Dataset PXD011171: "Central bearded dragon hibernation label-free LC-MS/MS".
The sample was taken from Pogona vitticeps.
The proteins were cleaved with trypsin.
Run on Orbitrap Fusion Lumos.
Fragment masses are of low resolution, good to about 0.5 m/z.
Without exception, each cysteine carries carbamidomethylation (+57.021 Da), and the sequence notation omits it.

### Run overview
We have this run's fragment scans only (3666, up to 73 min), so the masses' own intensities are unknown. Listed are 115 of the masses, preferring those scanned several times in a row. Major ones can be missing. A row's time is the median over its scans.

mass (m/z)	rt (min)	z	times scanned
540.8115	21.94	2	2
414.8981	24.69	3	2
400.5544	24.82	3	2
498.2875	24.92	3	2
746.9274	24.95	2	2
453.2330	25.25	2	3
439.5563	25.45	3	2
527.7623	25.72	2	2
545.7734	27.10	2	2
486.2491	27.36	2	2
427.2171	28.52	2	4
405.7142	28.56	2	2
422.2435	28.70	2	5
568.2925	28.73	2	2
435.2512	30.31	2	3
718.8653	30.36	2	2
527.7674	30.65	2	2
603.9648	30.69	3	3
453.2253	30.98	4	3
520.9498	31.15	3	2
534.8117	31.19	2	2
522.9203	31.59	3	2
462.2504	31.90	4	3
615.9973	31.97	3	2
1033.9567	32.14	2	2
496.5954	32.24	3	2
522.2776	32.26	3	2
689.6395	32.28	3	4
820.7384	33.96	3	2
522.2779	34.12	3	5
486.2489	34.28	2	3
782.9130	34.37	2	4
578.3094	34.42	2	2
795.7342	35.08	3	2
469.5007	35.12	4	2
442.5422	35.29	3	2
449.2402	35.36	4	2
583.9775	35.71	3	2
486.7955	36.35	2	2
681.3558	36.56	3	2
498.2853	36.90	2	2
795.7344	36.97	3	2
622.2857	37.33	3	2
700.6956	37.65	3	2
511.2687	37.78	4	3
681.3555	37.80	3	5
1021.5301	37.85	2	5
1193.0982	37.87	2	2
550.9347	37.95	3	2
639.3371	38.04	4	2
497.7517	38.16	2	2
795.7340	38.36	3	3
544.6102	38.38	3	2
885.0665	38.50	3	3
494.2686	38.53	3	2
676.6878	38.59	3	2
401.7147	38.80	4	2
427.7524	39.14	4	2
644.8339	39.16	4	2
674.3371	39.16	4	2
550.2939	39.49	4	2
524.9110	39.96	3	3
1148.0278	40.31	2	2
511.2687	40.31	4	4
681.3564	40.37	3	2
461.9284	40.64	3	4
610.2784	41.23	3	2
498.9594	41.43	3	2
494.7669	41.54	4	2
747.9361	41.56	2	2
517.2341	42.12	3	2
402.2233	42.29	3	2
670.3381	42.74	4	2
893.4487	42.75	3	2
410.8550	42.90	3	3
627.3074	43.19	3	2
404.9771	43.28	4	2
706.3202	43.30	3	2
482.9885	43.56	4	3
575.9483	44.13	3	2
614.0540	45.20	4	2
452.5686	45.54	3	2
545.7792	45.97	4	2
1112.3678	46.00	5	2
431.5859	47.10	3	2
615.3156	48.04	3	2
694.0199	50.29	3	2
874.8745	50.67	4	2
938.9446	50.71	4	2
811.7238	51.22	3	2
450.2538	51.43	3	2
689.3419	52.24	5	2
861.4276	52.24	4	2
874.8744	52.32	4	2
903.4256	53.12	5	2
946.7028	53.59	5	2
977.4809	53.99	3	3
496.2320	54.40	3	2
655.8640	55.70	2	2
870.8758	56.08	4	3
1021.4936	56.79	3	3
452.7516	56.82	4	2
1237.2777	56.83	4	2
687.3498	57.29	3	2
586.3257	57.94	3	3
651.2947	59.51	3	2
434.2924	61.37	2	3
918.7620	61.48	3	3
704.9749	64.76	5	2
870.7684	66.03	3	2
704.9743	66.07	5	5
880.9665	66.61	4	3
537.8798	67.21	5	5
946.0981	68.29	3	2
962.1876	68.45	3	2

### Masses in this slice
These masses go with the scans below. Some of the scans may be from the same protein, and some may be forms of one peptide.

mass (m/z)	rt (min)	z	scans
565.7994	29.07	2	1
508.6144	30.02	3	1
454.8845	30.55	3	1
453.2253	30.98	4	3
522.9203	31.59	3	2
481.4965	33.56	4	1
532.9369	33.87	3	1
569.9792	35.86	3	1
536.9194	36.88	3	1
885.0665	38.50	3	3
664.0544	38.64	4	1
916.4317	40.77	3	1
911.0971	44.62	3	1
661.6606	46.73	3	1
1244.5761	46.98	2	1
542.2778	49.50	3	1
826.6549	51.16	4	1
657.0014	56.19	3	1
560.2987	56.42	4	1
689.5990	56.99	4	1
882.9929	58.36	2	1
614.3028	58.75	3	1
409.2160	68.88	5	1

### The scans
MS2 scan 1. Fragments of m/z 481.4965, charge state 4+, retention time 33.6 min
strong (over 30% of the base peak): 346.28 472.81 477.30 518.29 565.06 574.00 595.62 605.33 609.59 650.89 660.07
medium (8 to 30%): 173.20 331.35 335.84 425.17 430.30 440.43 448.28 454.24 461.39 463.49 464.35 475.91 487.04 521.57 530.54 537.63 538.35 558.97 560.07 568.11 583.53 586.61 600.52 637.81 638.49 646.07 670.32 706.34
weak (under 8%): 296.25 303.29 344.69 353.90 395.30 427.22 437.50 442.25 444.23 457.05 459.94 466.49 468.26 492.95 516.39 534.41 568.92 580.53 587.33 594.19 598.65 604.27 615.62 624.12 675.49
Ions assigned: 609.59 b12^2, 574.00 b11^2, 518.29 y5, 605.33 y6, 565.06 b11-18^2, 477.30 p-18^4, 660.07 b13^2, 346.28 y3, 461.39 y4, 530.54 b10^2, 521.57 b10-18^2, 706.34 y7, 487.04 b9^2, 600.52 b5 or b12-18^2, 430.30 b8^2, 173.20 a2, 587.33 y6-18
Best hit: LSRSRTASLSSATSGDGNR
Match confidence: near certain
Could also be: nothing close
Source protein: Protein NDRG2 (NDRG2, A0A6J0UQN3)

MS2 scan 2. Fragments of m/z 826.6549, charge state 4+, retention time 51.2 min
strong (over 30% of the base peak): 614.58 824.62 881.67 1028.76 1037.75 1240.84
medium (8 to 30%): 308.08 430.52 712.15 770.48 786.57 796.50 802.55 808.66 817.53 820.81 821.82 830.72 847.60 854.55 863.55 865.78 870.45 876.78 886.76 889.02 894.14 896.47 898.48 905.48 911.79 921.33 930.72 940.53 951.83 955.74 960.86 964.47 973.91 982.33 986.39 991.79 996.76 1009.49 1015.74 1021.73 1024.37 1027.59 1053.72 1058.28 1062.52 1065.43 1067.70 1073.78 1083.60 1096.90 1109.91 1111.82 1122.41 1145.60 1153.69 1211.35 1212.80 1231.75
Ions assigned: 614.58 y6, 1037.75 b19^2, 1240.84 b23^2, 881.67 y9, 1028.76 b19-18^2, 824.62 y8, 996.76 y10, 886.76 b16^2, 1083.60 y11 or b10-18, 973.91 b18^2, 786.57 b14^2, 863.55 b8, 430.52 y4
Best hit: SSDHPEPLHTSRINSISSQFSDGPIPSPSAR
Match confidence: very likely
Could also be: nothing close
Source protein: Receptor-type tyrosine-protein phosphatase N2 (PTPRN2, A0ABM5GMW9)

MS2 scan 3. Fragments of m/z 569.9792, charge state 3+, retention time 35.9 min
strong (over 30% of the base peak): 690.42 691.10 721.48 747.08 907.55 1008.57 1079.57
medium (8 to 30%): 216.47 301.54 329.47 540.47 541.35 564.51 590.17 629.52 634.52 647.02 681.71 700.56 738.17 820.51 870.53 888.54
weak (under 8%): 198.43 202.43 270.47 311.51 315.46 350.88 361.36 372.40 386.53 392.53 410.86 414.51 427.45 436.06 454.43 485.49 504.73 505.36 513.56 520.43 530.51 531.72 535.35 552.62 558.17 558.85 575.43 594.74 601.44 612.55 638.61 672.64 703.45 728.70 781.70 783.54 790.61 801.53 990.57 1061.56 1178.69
Ions assigned: -
Best hit: no reliable match

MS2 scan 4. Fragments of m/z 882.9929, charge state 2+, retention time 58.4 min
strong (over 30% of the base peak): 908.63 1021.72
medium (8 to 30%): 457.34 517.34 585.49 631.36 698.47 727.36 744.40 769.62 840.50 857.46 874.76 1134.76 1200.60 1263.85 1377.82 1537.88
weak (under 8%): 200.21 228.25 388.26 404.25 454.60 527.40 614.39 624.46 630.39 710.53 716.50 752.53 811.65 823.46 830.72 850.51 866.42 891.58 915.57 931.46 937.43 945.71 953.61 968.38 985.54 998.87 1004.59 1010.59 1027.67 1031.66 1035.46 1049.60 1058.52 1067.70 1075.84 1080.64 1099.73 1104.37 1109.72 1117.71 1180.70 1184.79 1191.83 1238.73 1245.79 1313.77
Ions assigned: 908.63 y8, 1021.72 y9, 1134.76 y10, 457.34 y4, 1537.88 y13, 1377.82 y12, 585.49 y5, 631.36 b5, 769.62 y13^2, 1263.85 y11, 744.40 b6, 727.36 b6-17, 840.50 b7-17, 698.47 y6, 857.46 b7, 614.39 b5-17, 811.65 y7, 200.21 a2, 891.58 y8-17, 388.26 b3, 1180.70 b10, 937.43 b8-17, 716.50 a6, 1245.79 y11-18, 1067.70 b9, 1004.59 y9-17, 228.25 b2, 1049.60 b9-18, 1117.71 y10-17
Best hit: NICNELLPLIKPQGR
Match confidence: near certain
Could also be: nothing close
Source protein: carbonyl reductase (NADPH) (LOC110076821, A0A6J0T904)

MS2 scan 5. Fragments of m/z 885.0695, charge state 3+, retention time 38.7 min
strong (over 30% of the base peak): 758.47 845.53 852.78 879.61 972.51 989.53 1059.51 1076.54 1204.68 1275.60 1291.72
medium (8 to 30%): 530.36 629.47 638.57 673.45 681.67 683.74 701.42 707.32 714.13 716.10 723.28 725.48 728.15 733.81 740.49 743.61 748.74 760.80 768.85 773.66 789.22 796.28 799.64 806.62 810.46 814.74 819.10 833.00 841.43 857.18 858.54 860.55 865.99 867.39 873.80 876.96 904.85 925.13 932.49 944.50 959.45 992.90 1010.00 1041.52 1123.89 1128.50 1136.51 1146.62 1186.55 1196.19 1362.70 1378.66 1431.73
Ions assigned: 1076.54 y11, 989.53 y10, 845.53 y8, 758.47 y7, 1204.68 y12, 1275.60 b11, 972.51 b8, 1291.72 y13, 1059.51 b9, 701.42 y6, 932.49 y9, 1378.66 y14, 1041.52 b9-18, 740.49 y7-18, 530.36 b9^2, 638.57 b11^2, 841.43 y17^2 or b7-18, 725.48 b13^2, 1196.19 y23^2, 904.85 b17^2, 1128.50 b10-18, 944.50 a8, 1146.62 b10, 1362.70 b12
Best hit: MMHRDSTLSSESSQSGSSGPQSLTR
Match confidence: near certain
Could also be: nothing close
Source protein: Small G protein signaling modulator 1 isoform X1 (SGSM1, A0ABM5F281)

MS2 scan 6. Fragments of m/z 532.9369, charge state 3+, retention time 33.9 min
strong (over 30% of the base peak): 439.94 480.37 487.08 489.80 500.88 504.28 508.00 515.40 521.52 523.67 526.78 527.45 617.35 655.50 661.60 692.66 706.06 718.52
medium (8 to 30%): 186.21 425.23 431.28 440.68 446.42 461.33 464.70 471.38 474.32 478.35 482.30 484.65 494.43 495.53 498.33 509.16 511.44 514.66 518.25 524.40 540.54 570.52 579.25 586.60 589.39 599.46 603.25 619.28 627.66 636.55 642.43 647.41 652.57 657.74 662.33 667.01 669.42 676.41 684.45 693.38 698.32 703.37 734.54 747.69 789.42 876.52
Ions assigned: 504.28 y4, 718.52 y6, 480.37 y13^3, 617.35 y5, 425.23 b4, 647.41 b13^2, 474.32 y9^2, 876.52 y8, 789.42 y7
Best hit: ASHEPKASATLEAER
Match confidence: near certain
Could also be: nothing close
Source protein: UBA-like domain-containing protein 1 isoform X1 (UBALD1, A0A6J0V5U6)

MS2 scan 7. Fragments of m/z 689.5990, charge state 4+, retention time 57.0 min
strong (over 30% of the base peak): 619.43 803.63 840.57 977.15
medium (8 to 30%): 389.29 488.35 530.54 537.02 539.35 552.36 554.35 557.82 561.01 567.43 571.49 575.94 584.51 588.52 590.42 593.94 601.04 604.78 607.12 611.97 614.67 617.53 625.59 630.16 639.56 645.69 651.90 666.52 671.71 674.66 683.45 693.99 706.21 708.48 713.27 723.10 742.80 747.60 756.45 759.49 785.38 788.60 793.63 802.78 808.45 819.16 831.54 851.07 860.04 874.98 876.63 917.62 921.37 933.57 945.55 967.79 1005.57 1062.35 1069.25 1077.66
Ions assigned: 977.15 b20^2, 619.43 y5, 803.63 y7, 840.57 b17^2, 488.35 y4, 756.45 b15^2 or y22^3, 1069.25 b22^2, 1005.57 y9, 389.29 y3, 666.52 y13^2
Best hit: M(ox)SPASIAAKHGEEVSPAASDLAMVLTR
Match confidence: very likely
Could also be: nothing close
Source protein: Protein MTSS 2 isoform X1 (MTSS2, A0ABM5ETM4)

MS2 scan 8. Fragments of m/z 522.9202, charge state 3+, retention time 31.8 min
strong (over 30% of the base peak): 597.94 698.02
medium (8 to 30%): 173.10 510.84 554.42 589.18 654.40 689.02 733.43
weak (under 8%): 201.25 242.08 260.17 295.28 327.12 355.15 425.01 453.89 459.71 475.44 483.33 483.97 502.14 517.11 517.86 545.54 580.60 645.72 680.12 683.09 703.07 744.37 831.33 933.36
Ions assigned: 698.02 y14^2, 597.94 y12^2, 554.42 y11^2, 654.40 y13^2, 173.10 b2, 733.43 y15^2, 689.02 y14-18^2, 510.84 y10^2, 589.18 y5, 459.71 y14-18^3, 475.44 y9^2, 242.08 b3-18, 517.11 p-18^3, 260.17 b3, 295.28 y5^2
Best hit: TASLSSATSGDGNRSR
Match confidence: near certain
Could also be: nothing close
Source protein: Protein NDRG2 (NDRG2, A0A6J0UQN3)

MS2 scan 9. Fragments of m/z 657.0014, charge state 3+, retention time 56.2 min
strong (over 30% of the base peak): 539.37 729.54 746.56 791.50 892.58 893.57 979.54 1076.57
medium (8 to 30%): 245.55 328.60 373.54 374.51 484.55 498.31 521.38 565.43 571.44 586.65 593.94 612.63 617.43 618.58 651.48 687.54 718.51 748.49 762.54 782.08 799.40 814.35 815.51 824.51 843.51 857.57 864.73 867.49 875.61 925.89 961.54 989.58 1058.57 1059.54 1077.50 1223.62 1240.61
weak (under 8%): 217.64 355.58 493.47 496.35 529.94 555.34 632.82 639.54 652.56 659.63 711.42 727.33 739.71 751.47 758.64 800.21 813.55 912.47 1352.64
Ions assigned: 1076.57 y10, 893.57 b7, 746.56 b6, 729.54 y7, 979.54 y9, 892.58 y8, 1059.54 b9-18 or y10-17, 864.73 y15^2, 612.63 y11^2, 1223.62 y11, 651.48 p-18^3, 875.61 b7-18 or y8-17, 571.44 y5, 484.55 y4, 617.43 b5, 718.51 a6, 1240.61 b10, 1352.64 y12, 711.42 y7-18, 529.94 y10-18^2
Best hit: KLMPFEFPSYASSHLSK
Match confidence: near certain
Could also be: nothing close
Source protein: Peripheral myelin protein 22 (PMP22, A0A6J0UD61)

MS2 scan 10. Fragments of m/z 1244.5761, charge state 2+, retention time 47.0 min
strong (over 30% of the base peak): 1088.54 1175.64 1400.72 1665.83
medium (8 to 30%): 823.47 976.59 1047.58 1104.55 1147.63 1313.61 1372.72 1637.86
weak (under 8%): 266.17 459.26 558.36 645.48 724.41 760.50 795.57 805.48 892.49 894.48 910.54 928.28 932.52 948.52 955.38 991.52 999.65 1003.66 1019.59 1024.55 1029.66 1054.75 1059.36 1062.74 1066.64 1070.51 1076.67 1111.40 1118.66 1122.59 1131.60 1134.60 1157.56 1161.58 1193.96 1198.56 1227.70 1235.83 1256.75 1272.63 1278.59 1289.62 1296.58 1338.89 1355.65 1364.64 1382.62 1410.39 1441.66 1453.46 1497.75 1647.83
Ions assigned: 1400.72 b14, 1088.54 y10, 1175.64 b12, 1665.83 b17, 1372.72 a14, 823.47 y7, 1313.61 y12, 1147.63 a12, 1637.86 a17, 1047.58 b10, 976.59 b9, 1104.55 b11, 1497.75 b15, 991.52 y9, 1070.51 y10-18, 948.52 a9, 1272.63 b13, 266.17 y2, 1019.59 a10, 1157.56 b12-18, 894.48 y8, 1441.66 y14, 1296.58 y12-17, 1647.83 b17-18, 1076.67 a11, 645.48 a6, 1029.66 b10-18, 1198.56 y11-18, 760.50 b7, 805.48 y7-18
Best hit: SRTLSQSSEAGAPQPPAPTMEVSC
Match confidence: near certain
Could also be: nothing close
Source protein: Protein NDRG2 (NDRG2, A0A6J0UQN3)

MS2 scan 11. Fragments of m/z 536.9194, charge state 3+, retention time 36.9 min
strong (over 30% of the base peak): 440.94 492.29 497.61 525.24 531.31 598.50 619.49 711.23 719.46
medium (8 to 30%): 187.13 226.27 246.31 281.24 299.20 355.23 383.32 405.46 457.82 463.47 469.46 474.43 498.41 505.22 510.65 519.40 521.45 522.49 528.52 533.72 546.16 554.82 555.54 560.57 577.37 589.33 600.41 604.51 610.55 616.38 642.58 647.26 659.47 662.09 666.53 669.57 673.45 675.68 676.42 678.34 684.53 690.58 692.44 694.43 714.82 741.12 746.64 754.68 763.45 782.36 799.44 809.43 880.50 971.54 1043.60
Ions assigned: 531.31 p-18^3, 440.94 y8^2, 497.61 y9^2, 619.49 y11^2, 880.50 y8, 678.34 y6, 809.43 y7, 554.82 y10^2, 577.37 y5, 405.46 y7^2, 741.12 y14^2, 746.64 b14^2, 616.38 b6, 383.32 y3, 355.23 b4-17, 246.31 y2
Best hit: QGGEEDIAMTHGHKV
Match confidence: near certain
Could also be: nothing close
Source protein: Septin (SEPT2, A0A6J0T064)

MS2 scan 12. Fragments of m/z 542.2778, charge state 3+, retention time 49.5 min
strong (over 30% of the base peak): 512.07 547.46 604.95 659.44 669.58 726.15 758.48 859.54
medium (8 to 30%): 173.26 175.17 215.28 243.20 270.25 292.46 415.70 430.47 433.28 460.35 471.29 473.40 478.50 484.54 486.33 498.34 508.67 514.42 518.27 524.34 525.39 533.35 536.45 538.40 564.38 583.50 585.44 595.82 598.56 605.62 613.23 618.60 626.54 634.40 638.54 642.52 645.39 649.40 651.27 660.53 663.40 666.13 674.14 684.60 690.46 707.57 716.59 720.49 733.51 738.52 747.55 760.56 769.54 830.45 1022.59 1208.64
Ions assigned: 669.58 y12^2, 726.15 y13^2 or b14^2, 659.44 y6, 604.95 y11^2, 859.54 y8, 547.46 y10^2, 512.07 y9^2, 758.48 y7, 660.53 y6 13C, 1022.59 y9, 175.17 y1, 536.45 p-18^3, 430.47 y8^2, 769.54 y14^2, 473.40 y4, 1208.64 y11
Best hit: SSLEDAYTVGEGLKR
Match confidence: near certain
Could also be: nothing close
Source protein: IQ motif and SEC7 domain-containing protein 2 isoform X1 (IQSEC2, A0ABM5FQ86)

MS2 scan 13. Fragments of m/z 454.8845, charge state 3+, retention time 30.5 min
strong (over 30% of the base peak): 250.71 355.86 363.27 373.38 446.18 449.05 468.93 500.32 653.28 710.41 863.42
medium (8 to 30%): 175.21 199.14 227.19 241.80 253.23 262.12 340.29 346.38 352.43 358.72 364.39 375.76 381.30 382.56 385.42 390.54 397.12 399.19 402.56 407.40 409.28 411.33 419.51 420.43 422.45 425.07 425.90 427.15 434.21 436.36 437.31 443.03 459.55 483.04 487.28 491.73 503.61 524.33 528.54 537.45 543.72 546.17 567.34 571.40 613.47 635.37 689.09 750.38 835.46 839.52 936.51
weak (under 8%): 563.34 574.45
Ions assigned: 710.41 y6, 449.05 p-18^3, 363.27 y3, 500.32 y4, 355.86 y6^2, 653.28 b6, 468.93 y8^2, 863.42 b8, 250.71 y4^2, 399.19 a4, 427.15 b4, 936.51 y8, 375.76 b7^2, 175.21 y1, 537.45 y9^2, 613.47 y5, 524.33 b5, 750.38 b7, 262.12 y2 or a3, 839.52 y7
Best hit: SSDHPEPLHTSR
Match confidence: near certain
Could also be: nothing close
Source protein: Receptor-type tyrosine-protein phosphatase N2 (PTPRN2, A0ABM5GMW9)

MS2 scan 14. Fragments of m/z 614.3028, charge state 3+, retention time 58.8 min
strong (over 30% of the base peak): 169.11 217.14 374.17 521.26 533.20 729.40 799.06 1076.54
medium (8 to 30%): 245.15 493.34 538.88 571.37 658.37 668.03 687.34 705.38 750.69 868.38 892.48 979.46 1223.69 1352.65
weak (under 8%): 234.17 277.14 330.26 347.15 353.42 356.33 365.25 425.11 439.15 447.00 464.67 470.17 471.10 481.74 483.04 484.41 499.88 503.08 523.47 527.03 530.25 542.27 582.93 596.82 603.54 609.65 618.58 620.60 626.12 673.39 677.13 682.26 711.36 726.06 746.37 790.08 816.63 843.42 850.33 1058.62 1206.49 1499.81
Relative to scan 9, the neutral mass is about 128.10 Da lighter. The peaks in common include scan 9's y4, y5, y7, y8, y9, y10, y11 and y12.
Ions assigned: 1076.54 y10, 533.20 y14^3, 217.14 a2, 799.06 y14^2, 729.40 y7, 658.37 y6, 1223.69 y11, 538.88 y10^2, 245.15 b2, 1352.65 y12, 892.48 y8, 979.46 y9, 750.69 y13^2, 668.03 y12-18^2, 571.37 y5, 1499.81 y13, 447.00 y8^2, 365.25 y7^2, 484.41 y4, 347.15 y3, 677.13 y12^2, 711.36 y7-18, 330.26 y3-17, 234.17 y2
Best hit: LMPFEFPSYASSHLSK
Match confidence: near certain
Could also be: nothing close
Source protein: Peripheral myelin protein 22 (PMP22, A0A6J0UD61)

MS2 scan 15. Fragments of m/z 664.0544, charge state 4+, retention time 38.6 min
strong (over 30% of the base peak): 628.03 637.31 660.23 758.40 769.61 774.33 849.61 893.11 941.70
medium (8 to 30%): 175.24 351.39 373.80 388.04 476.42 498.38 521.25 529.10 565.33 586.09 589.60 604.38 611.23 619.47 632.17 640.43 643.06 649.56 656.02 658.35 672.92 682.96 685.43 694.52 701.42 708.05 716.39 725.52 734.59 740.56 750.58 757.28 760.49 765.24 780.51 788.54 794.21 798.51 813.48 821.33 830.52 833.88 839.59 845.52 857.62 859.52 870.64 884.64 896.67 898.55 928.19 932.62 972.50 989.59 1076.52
The same neutral mass as scan 5, at another charge and at about the same time. Shared peaks include that scan's b8, b13^2, y6, y8, y9, y10 and y11.
Ions assigned: 637.31 y13-18^2, 758.40 b6 or y7, 701.42 y6, 932.62 y9, 845.52 y8, 972.50 b8, 604.38 y5, 989.59 y10, 716.39 b13-18^2, 1076.52 y11, 672.92 b12-18^2, 476.42 y4, 725.52 b13^2, 780.51 b14-18^2, 351.39 y6^2, 859.52 b7, 175.24 y1
Best hit: MMHRDSTLSSESSQSGSSGPQSLTR
Match confidence: near certain
Could also be: nothing close
Source protein: Small G protein signaling modulator 1 isoform X1 (SGSM1, A0ABM5F281)

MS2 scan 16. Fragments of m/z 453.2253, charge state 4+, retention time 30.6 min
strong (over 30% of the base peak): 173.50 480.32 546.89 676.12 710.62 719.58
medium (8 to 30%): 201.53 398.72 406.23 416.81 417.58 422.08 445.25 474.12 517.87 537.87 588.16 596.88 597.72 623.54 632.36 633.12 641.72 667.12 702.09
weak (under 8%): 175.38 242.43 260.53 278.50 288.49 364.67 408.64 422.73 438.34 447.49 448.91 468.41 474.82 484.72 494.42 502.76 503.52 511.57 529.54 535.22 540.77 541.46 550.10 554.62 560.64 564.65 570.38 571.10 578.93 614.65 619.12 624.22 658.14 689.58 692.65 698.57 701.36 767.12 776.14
Compared with scan 8, this peptide measures about 243.13 Da heavier. Shared peaks include scan 8's b2. Shifted by that mass, divided by the ion's charge: scan 8's y9^2 to 596.88 (y11^2 here), y10^2 to 632.36 (y12^2 here), y11^2 to 676.12 (y13^2 here), y13^2 to 776.14 (y15^2 here).
Ions assigned: 719.58 b8 or y14^2, 710.62 y14-18^2, 173.50 b2, 480.32 y14^3, 676.12 y13^2, 596.88 y11^2, 667.12 y13-18^2, 588.16 y11-18^2, 632.36 y12^2, 623.54 y12-18^2, 422.08 y12^3, 175.38 y1, 776.14 y15^2
Best hit: TASLSSATSGDGNRSRSR
Match confidence: near certain
Could also be: nothing close
Source protein: Protein NDRG2 (NDRG2, A0A6J0UQN3)

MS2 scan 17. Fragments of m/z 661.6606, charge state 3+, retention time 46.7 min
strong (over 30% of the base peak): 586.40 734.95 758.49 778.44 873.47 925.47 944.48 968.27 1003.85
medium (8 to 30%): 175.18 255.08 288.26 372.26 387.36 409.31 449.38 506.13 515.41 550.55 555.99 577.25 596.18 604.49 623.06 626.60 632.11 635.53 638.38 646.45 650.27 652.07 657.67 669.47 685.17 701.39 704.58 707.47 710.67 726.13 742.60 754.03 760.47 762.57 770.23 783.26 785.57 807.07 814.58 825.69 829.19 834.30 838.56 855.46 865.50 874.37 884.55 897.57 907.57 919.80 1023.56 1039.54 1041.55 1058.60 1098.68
Ions assigned: 758.49 y7, 873.47 y8, 778.44 b8, 944.48 y9, 586.40 y5, 925.47 b9, 734.95 b15^2, 701.39 y6, 1058.60 y10, 1039.54 b10, 515.41 y4, 409.31 b4, 855.46 y8-18, 555.99 b11^2, 604.49 b12-18^2, 387.36 y3, 288.26 y2, 577.25 b6, 874.37 y8 13C, 175.18 y1, 1041.55 y10-17
Best hit: GTIHPASNFNADGDAQVLR
Match confidence: near certain
Could also be: nothing close
Source protein: Annexin (ANXA6, A0A6J0UY67)

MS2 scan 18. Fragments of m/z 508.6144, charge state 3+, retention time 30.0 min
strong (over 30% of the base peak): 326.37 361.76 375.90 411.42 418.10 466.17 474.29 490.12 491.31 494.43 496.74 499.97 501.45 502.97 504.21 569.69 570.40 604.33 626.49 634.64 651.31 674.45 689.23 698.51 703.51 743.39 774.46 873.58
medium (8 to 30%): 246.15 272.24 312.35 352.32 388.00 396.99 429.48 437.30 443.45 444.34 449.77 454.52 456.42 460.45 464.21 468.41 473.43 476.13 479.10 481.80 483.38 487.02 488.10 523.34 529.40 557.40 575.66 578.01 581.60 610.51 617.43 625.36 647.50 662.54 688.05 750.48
Ions assigned: 774.46 y7, 502.97 p-18^3, 466.17 y13^3, 703.51 y6, 634.64 y12^2, 569.69 y11^2, 411.42 b9^2, 698.51 y13^2, 604.33 y5, 326.37 b7^2, 689.23 b14^2, 651.31 b7, 375.90 b8^2, 873.58 y8, 501.45 y10^2, 523.34 b5, 388.00 y7^2, 437.30 y8^2, 352.32 y6^2, 750.48 b8
Best hit: GAKEHGAVAVERTAK
Match confidence: near certain
Could also be: nothing close
Source protein: NSFL1 cofactor p47 (NSFL1C, A0ABM5G510)

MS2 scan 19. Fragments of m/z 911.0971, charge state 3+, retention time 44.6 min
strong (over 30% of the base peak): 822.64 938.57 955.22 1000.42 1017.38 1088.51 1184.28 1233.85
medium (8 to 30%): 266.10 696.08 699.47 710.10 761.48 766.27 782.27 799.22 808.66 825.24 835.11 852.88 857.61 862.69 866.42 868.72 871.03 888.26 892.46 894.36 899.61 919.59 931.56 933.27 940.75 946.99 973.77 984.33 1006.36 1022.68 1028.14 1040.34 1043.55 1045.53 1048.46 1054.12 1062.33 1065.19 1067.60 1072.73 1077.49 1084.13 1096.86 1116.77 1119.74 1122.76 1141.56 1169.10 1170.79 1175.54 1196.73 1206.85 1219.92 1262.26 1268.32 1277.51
Compared with scan 10, the neutral mass is about 243.13 Da heavier. Shared peaks include that scan's y2, y8 and y10.
Ions assigned: 1184.28 b23^2, 822.64 b16^2, 955.22 b19^2, 1233.85 b24^2, 1088.51 y10, 1277.51 b25^2, 710.10 b14^2, 871.03 b17^2, 1119.74 b22^2, 266.10 y2, 919.59 b18^2, 1268.32 b25-18^2, 1054.12 b21^2, 894.36 y8
Best hit: SRSRTLSQSSEAGAPQPPAPTMEVSC
Match confidence: very likely
Could also be: nothing close
Source protein: Protein NDRG2 (NDRG2, A0A6J0UQN3)

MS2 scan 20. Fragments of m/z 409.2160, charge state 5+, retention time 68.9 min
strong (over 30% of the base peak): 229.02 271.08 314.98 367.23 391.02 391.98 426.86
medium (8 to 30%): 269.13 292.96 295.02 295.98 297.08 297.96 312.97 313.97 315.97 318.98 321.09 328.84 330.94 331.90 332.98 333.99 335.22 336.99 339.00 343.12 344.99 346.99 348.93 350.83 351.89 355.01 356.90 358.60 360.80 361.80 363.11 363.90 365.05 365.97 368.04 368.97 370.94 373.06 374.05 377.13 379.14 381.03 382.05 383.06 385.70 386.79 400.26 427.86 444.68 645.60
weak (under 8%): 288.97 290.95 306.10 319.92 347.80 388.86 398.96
Ions assigned: -
Best hit: not identified

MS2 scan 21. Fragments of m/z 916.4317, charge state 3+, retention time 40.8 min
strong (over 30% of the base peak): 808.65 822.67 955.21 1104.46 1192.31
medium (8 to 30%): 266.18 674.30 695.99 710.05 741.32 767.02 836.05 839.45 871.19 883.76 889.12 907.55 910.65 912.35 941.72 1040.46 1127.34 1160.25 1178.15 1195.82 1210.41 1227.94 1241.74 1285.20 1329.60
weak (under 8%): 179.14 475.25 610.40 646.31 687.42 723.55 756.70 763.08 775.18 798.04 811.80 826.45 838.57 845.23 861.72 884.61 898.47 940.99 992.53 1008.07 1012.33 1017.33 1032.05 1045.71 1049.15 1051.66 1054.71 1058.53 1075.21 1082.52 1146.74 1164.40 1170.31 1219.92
Against scan 19, the neutral mass is about 16.00 Da heavier. Recurring here: scan 19's b14^2, b16^2, b17^2, b19^2 and y2. Shifted by that mass, divided by the ion's charge: scan 19's b23^2 to 1192.31, b24^2 to 1241.74, b25^2 to 1285.20, y10 to 1104.46.
Ions assigned: 822.67 b16^2, 955.21 b19^2, 1192.31 b23^2, 1104.46 y10, 1241.74 b24^2, 710.05 b14^2, 871.19 b17^2, 266.18 y2, 839.45 y7, 1285.20 b25^2, 674.30 b13^2, 1329.60 y12, 610.40 b11^2, 179.14 y1
Best hit: SRSRTLSQSSEAGAPQPPAPTM(ox)EVSC
Match confidence: very likely
Could also be: nothing close
Source protein: Protein NDRG2 (NDRG2, A0A6J0UQN3)

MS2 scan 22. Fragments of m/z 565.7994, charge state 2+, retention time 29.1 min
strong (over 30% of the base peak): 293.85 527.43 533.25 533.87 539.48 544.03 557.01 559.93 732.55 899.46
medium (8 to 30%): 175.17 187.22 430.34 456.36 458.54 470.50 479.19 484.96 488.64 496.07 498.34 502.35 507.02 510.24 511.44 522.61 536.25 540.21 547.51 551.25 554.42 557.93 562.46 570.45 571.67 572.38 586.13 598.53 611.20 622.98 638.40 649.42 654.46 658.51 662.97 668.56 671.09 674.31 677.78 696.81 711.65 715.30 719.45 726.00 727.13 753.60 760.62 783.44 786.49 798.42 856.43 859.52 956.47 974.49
Ions assigned: 557.01 p-18^2, 293.85 y5^2, 187.22 a2, 175.17 y1, 430.34 y4 or b4, 859.52 b8, 798.42 y7-17, 956.47 b9
Best hit: TITNDRSAPR
Match confidence: long shot
Could also be: nothing close
Source protein: Protein MTSS 2 isoform X1 (MTSS2, A0ABM5ETM4), if the peptide is right

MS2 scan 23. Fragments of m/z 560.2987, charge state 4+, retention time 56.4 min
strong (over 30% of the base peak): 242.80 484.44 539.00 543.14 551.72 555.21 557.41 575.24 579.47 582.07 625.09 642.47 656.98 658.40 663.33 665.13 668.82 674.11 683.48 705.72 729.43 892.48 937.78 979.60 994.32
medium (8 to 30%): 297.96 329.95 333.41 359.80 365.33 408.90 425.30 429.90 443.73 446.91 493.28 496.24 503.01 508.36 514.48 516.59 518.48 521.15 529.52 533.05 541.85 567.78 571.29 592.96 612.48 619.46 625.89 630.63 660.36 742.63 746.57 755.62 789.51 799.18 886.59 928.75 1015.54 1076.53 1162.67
Relative to scan 9, this peptide measures about 269.18 Da heavier. Shared peaks include that scan's y4, y5, y7, y8, y9, y10 and y11^2. Moved by the same mass: that scan's b5 to 886.59 (b7 here), b6 to 1015.54 (b8 here), b7 to 1162.67 (b9 here).
Ions assigned: 484.44 y4, 582.07 b9^2, 674.11 b11^2, 539.00 y10^2, 658.40 y6, 729.43 y7, 979.60 y9, 642.47 b5, 892.48 y8, 242.80 y4^2, 1076.53 y10, 612.48 y11^2, 508.36 b8^2, 446.91 y8^2, 533.05 y14^3, 571.29 y5, 746.57 b12-18^2, 443.73 b7^2 or b11-18^3, 755.62 b12^2, 1162.67 b9, 1015.54 b8, 799.18 y14^2, 359.80 y10^3, 329.95 y6^2, 630.63 b10^2, 365.33 y7^2, 408.90 y11^3, 886.59 b7
Best hit: LRKLMPFEFPSYASSHLSK
Match confidence: near certain
Could also be: nothing close
Source protein: Peripheral myelin protein 22 (PMP22, A0A6J0UD61)

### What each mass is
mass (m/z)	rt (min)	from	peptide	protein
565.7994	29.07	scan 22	TITNDRSAPR (only a guess)	MTSS2, if the peptide is right
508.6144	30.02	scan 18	GAKEHGAVAVERTAK	NSFL1C
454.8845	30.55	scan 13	SSDHPEPLHTSR	PTPRN2
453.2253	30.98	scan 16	TASLSSATSGDGNRSRSR	NDRG2
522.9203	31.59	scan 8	TASLSSATSGDGNRSR	NDRG2
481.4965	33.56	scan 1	LSRSRTASLSSATSGDGNR	NDRG2
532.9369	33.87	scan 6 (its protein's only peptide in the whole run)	ASHEPKASATLEAER	UBALD1 (rests on one peptide)
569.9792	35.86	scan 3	unlabelled	-
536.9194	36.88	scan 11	QGGEEDIAMTHGHKV	SEPT2
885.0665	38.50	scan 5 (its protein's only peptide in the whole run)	MMHRDSTLSSESSQSGSSGPQSLTR	SGSM1 (rests on one peptide)
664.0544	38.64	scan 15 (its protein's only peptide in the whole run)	MMHRDSTLSSESSQSGSSGPQSLTR	SGSM1 (rests on one peptide)
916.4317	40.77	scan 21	SRSRTLSQSSEAGAPQPPAPTM(ox)EVSC	NDRG2
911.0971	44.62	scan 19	SRSRTLSQSSEAGAPQPPAPTMEVSC	NDRG2
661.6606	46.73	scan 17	GTIHPASNFNADGDAQVLR	ANXA6
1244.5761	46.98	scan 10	SRTLSQSSEAGAPQPPAPTMEVSC	NDRG2
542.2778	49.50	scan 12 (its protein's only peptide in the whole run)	SSLEDAYTVGEGLKR	IQSEC2 (rests on one peptide)
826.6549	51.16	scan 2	SSDHPEPLHTSRINSISSQFSDGPIPSPSAR	PTPRN2
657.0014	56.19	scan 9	KLMPFEFPSYASSHLSK	PMP22
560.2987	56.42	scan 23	LRKLMPFEFPSYASSHLSK	PMP22
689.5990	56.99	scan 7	M(ox)SPASIAAKHGEEVSPAASDLAMVLTR	MTSS2
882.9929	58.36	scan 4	NICNELLPLIKPQGR	carbonyl reductase (NADPH) (A0A6J0T904)
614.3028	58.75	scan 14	LMPFEFPSYASSHLSK	PMP22
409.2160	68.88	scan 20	unlabelled	-

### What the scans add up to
- Scans 1, 8, 10, 16, 19 and 21: 5 peptides of Protein NDRG2 (NDRG2, A0A6J0UQN3). These scans cover residues 340-384 of its 384 residues.
- Scans 2 and 13: 2 peptides of Receptor-type tyrosine-protein phosphatase N2 (PTPRN2, A0ABM5GMW9). These scans cover residues 731-761 of its 1068 residues.
- Scans 9, 14 and 23: 3 peptides of Peripheral myelin protein 22 (PMP22, A0A6J0UD61). These scans cover residues 4-22 of its 206 residues.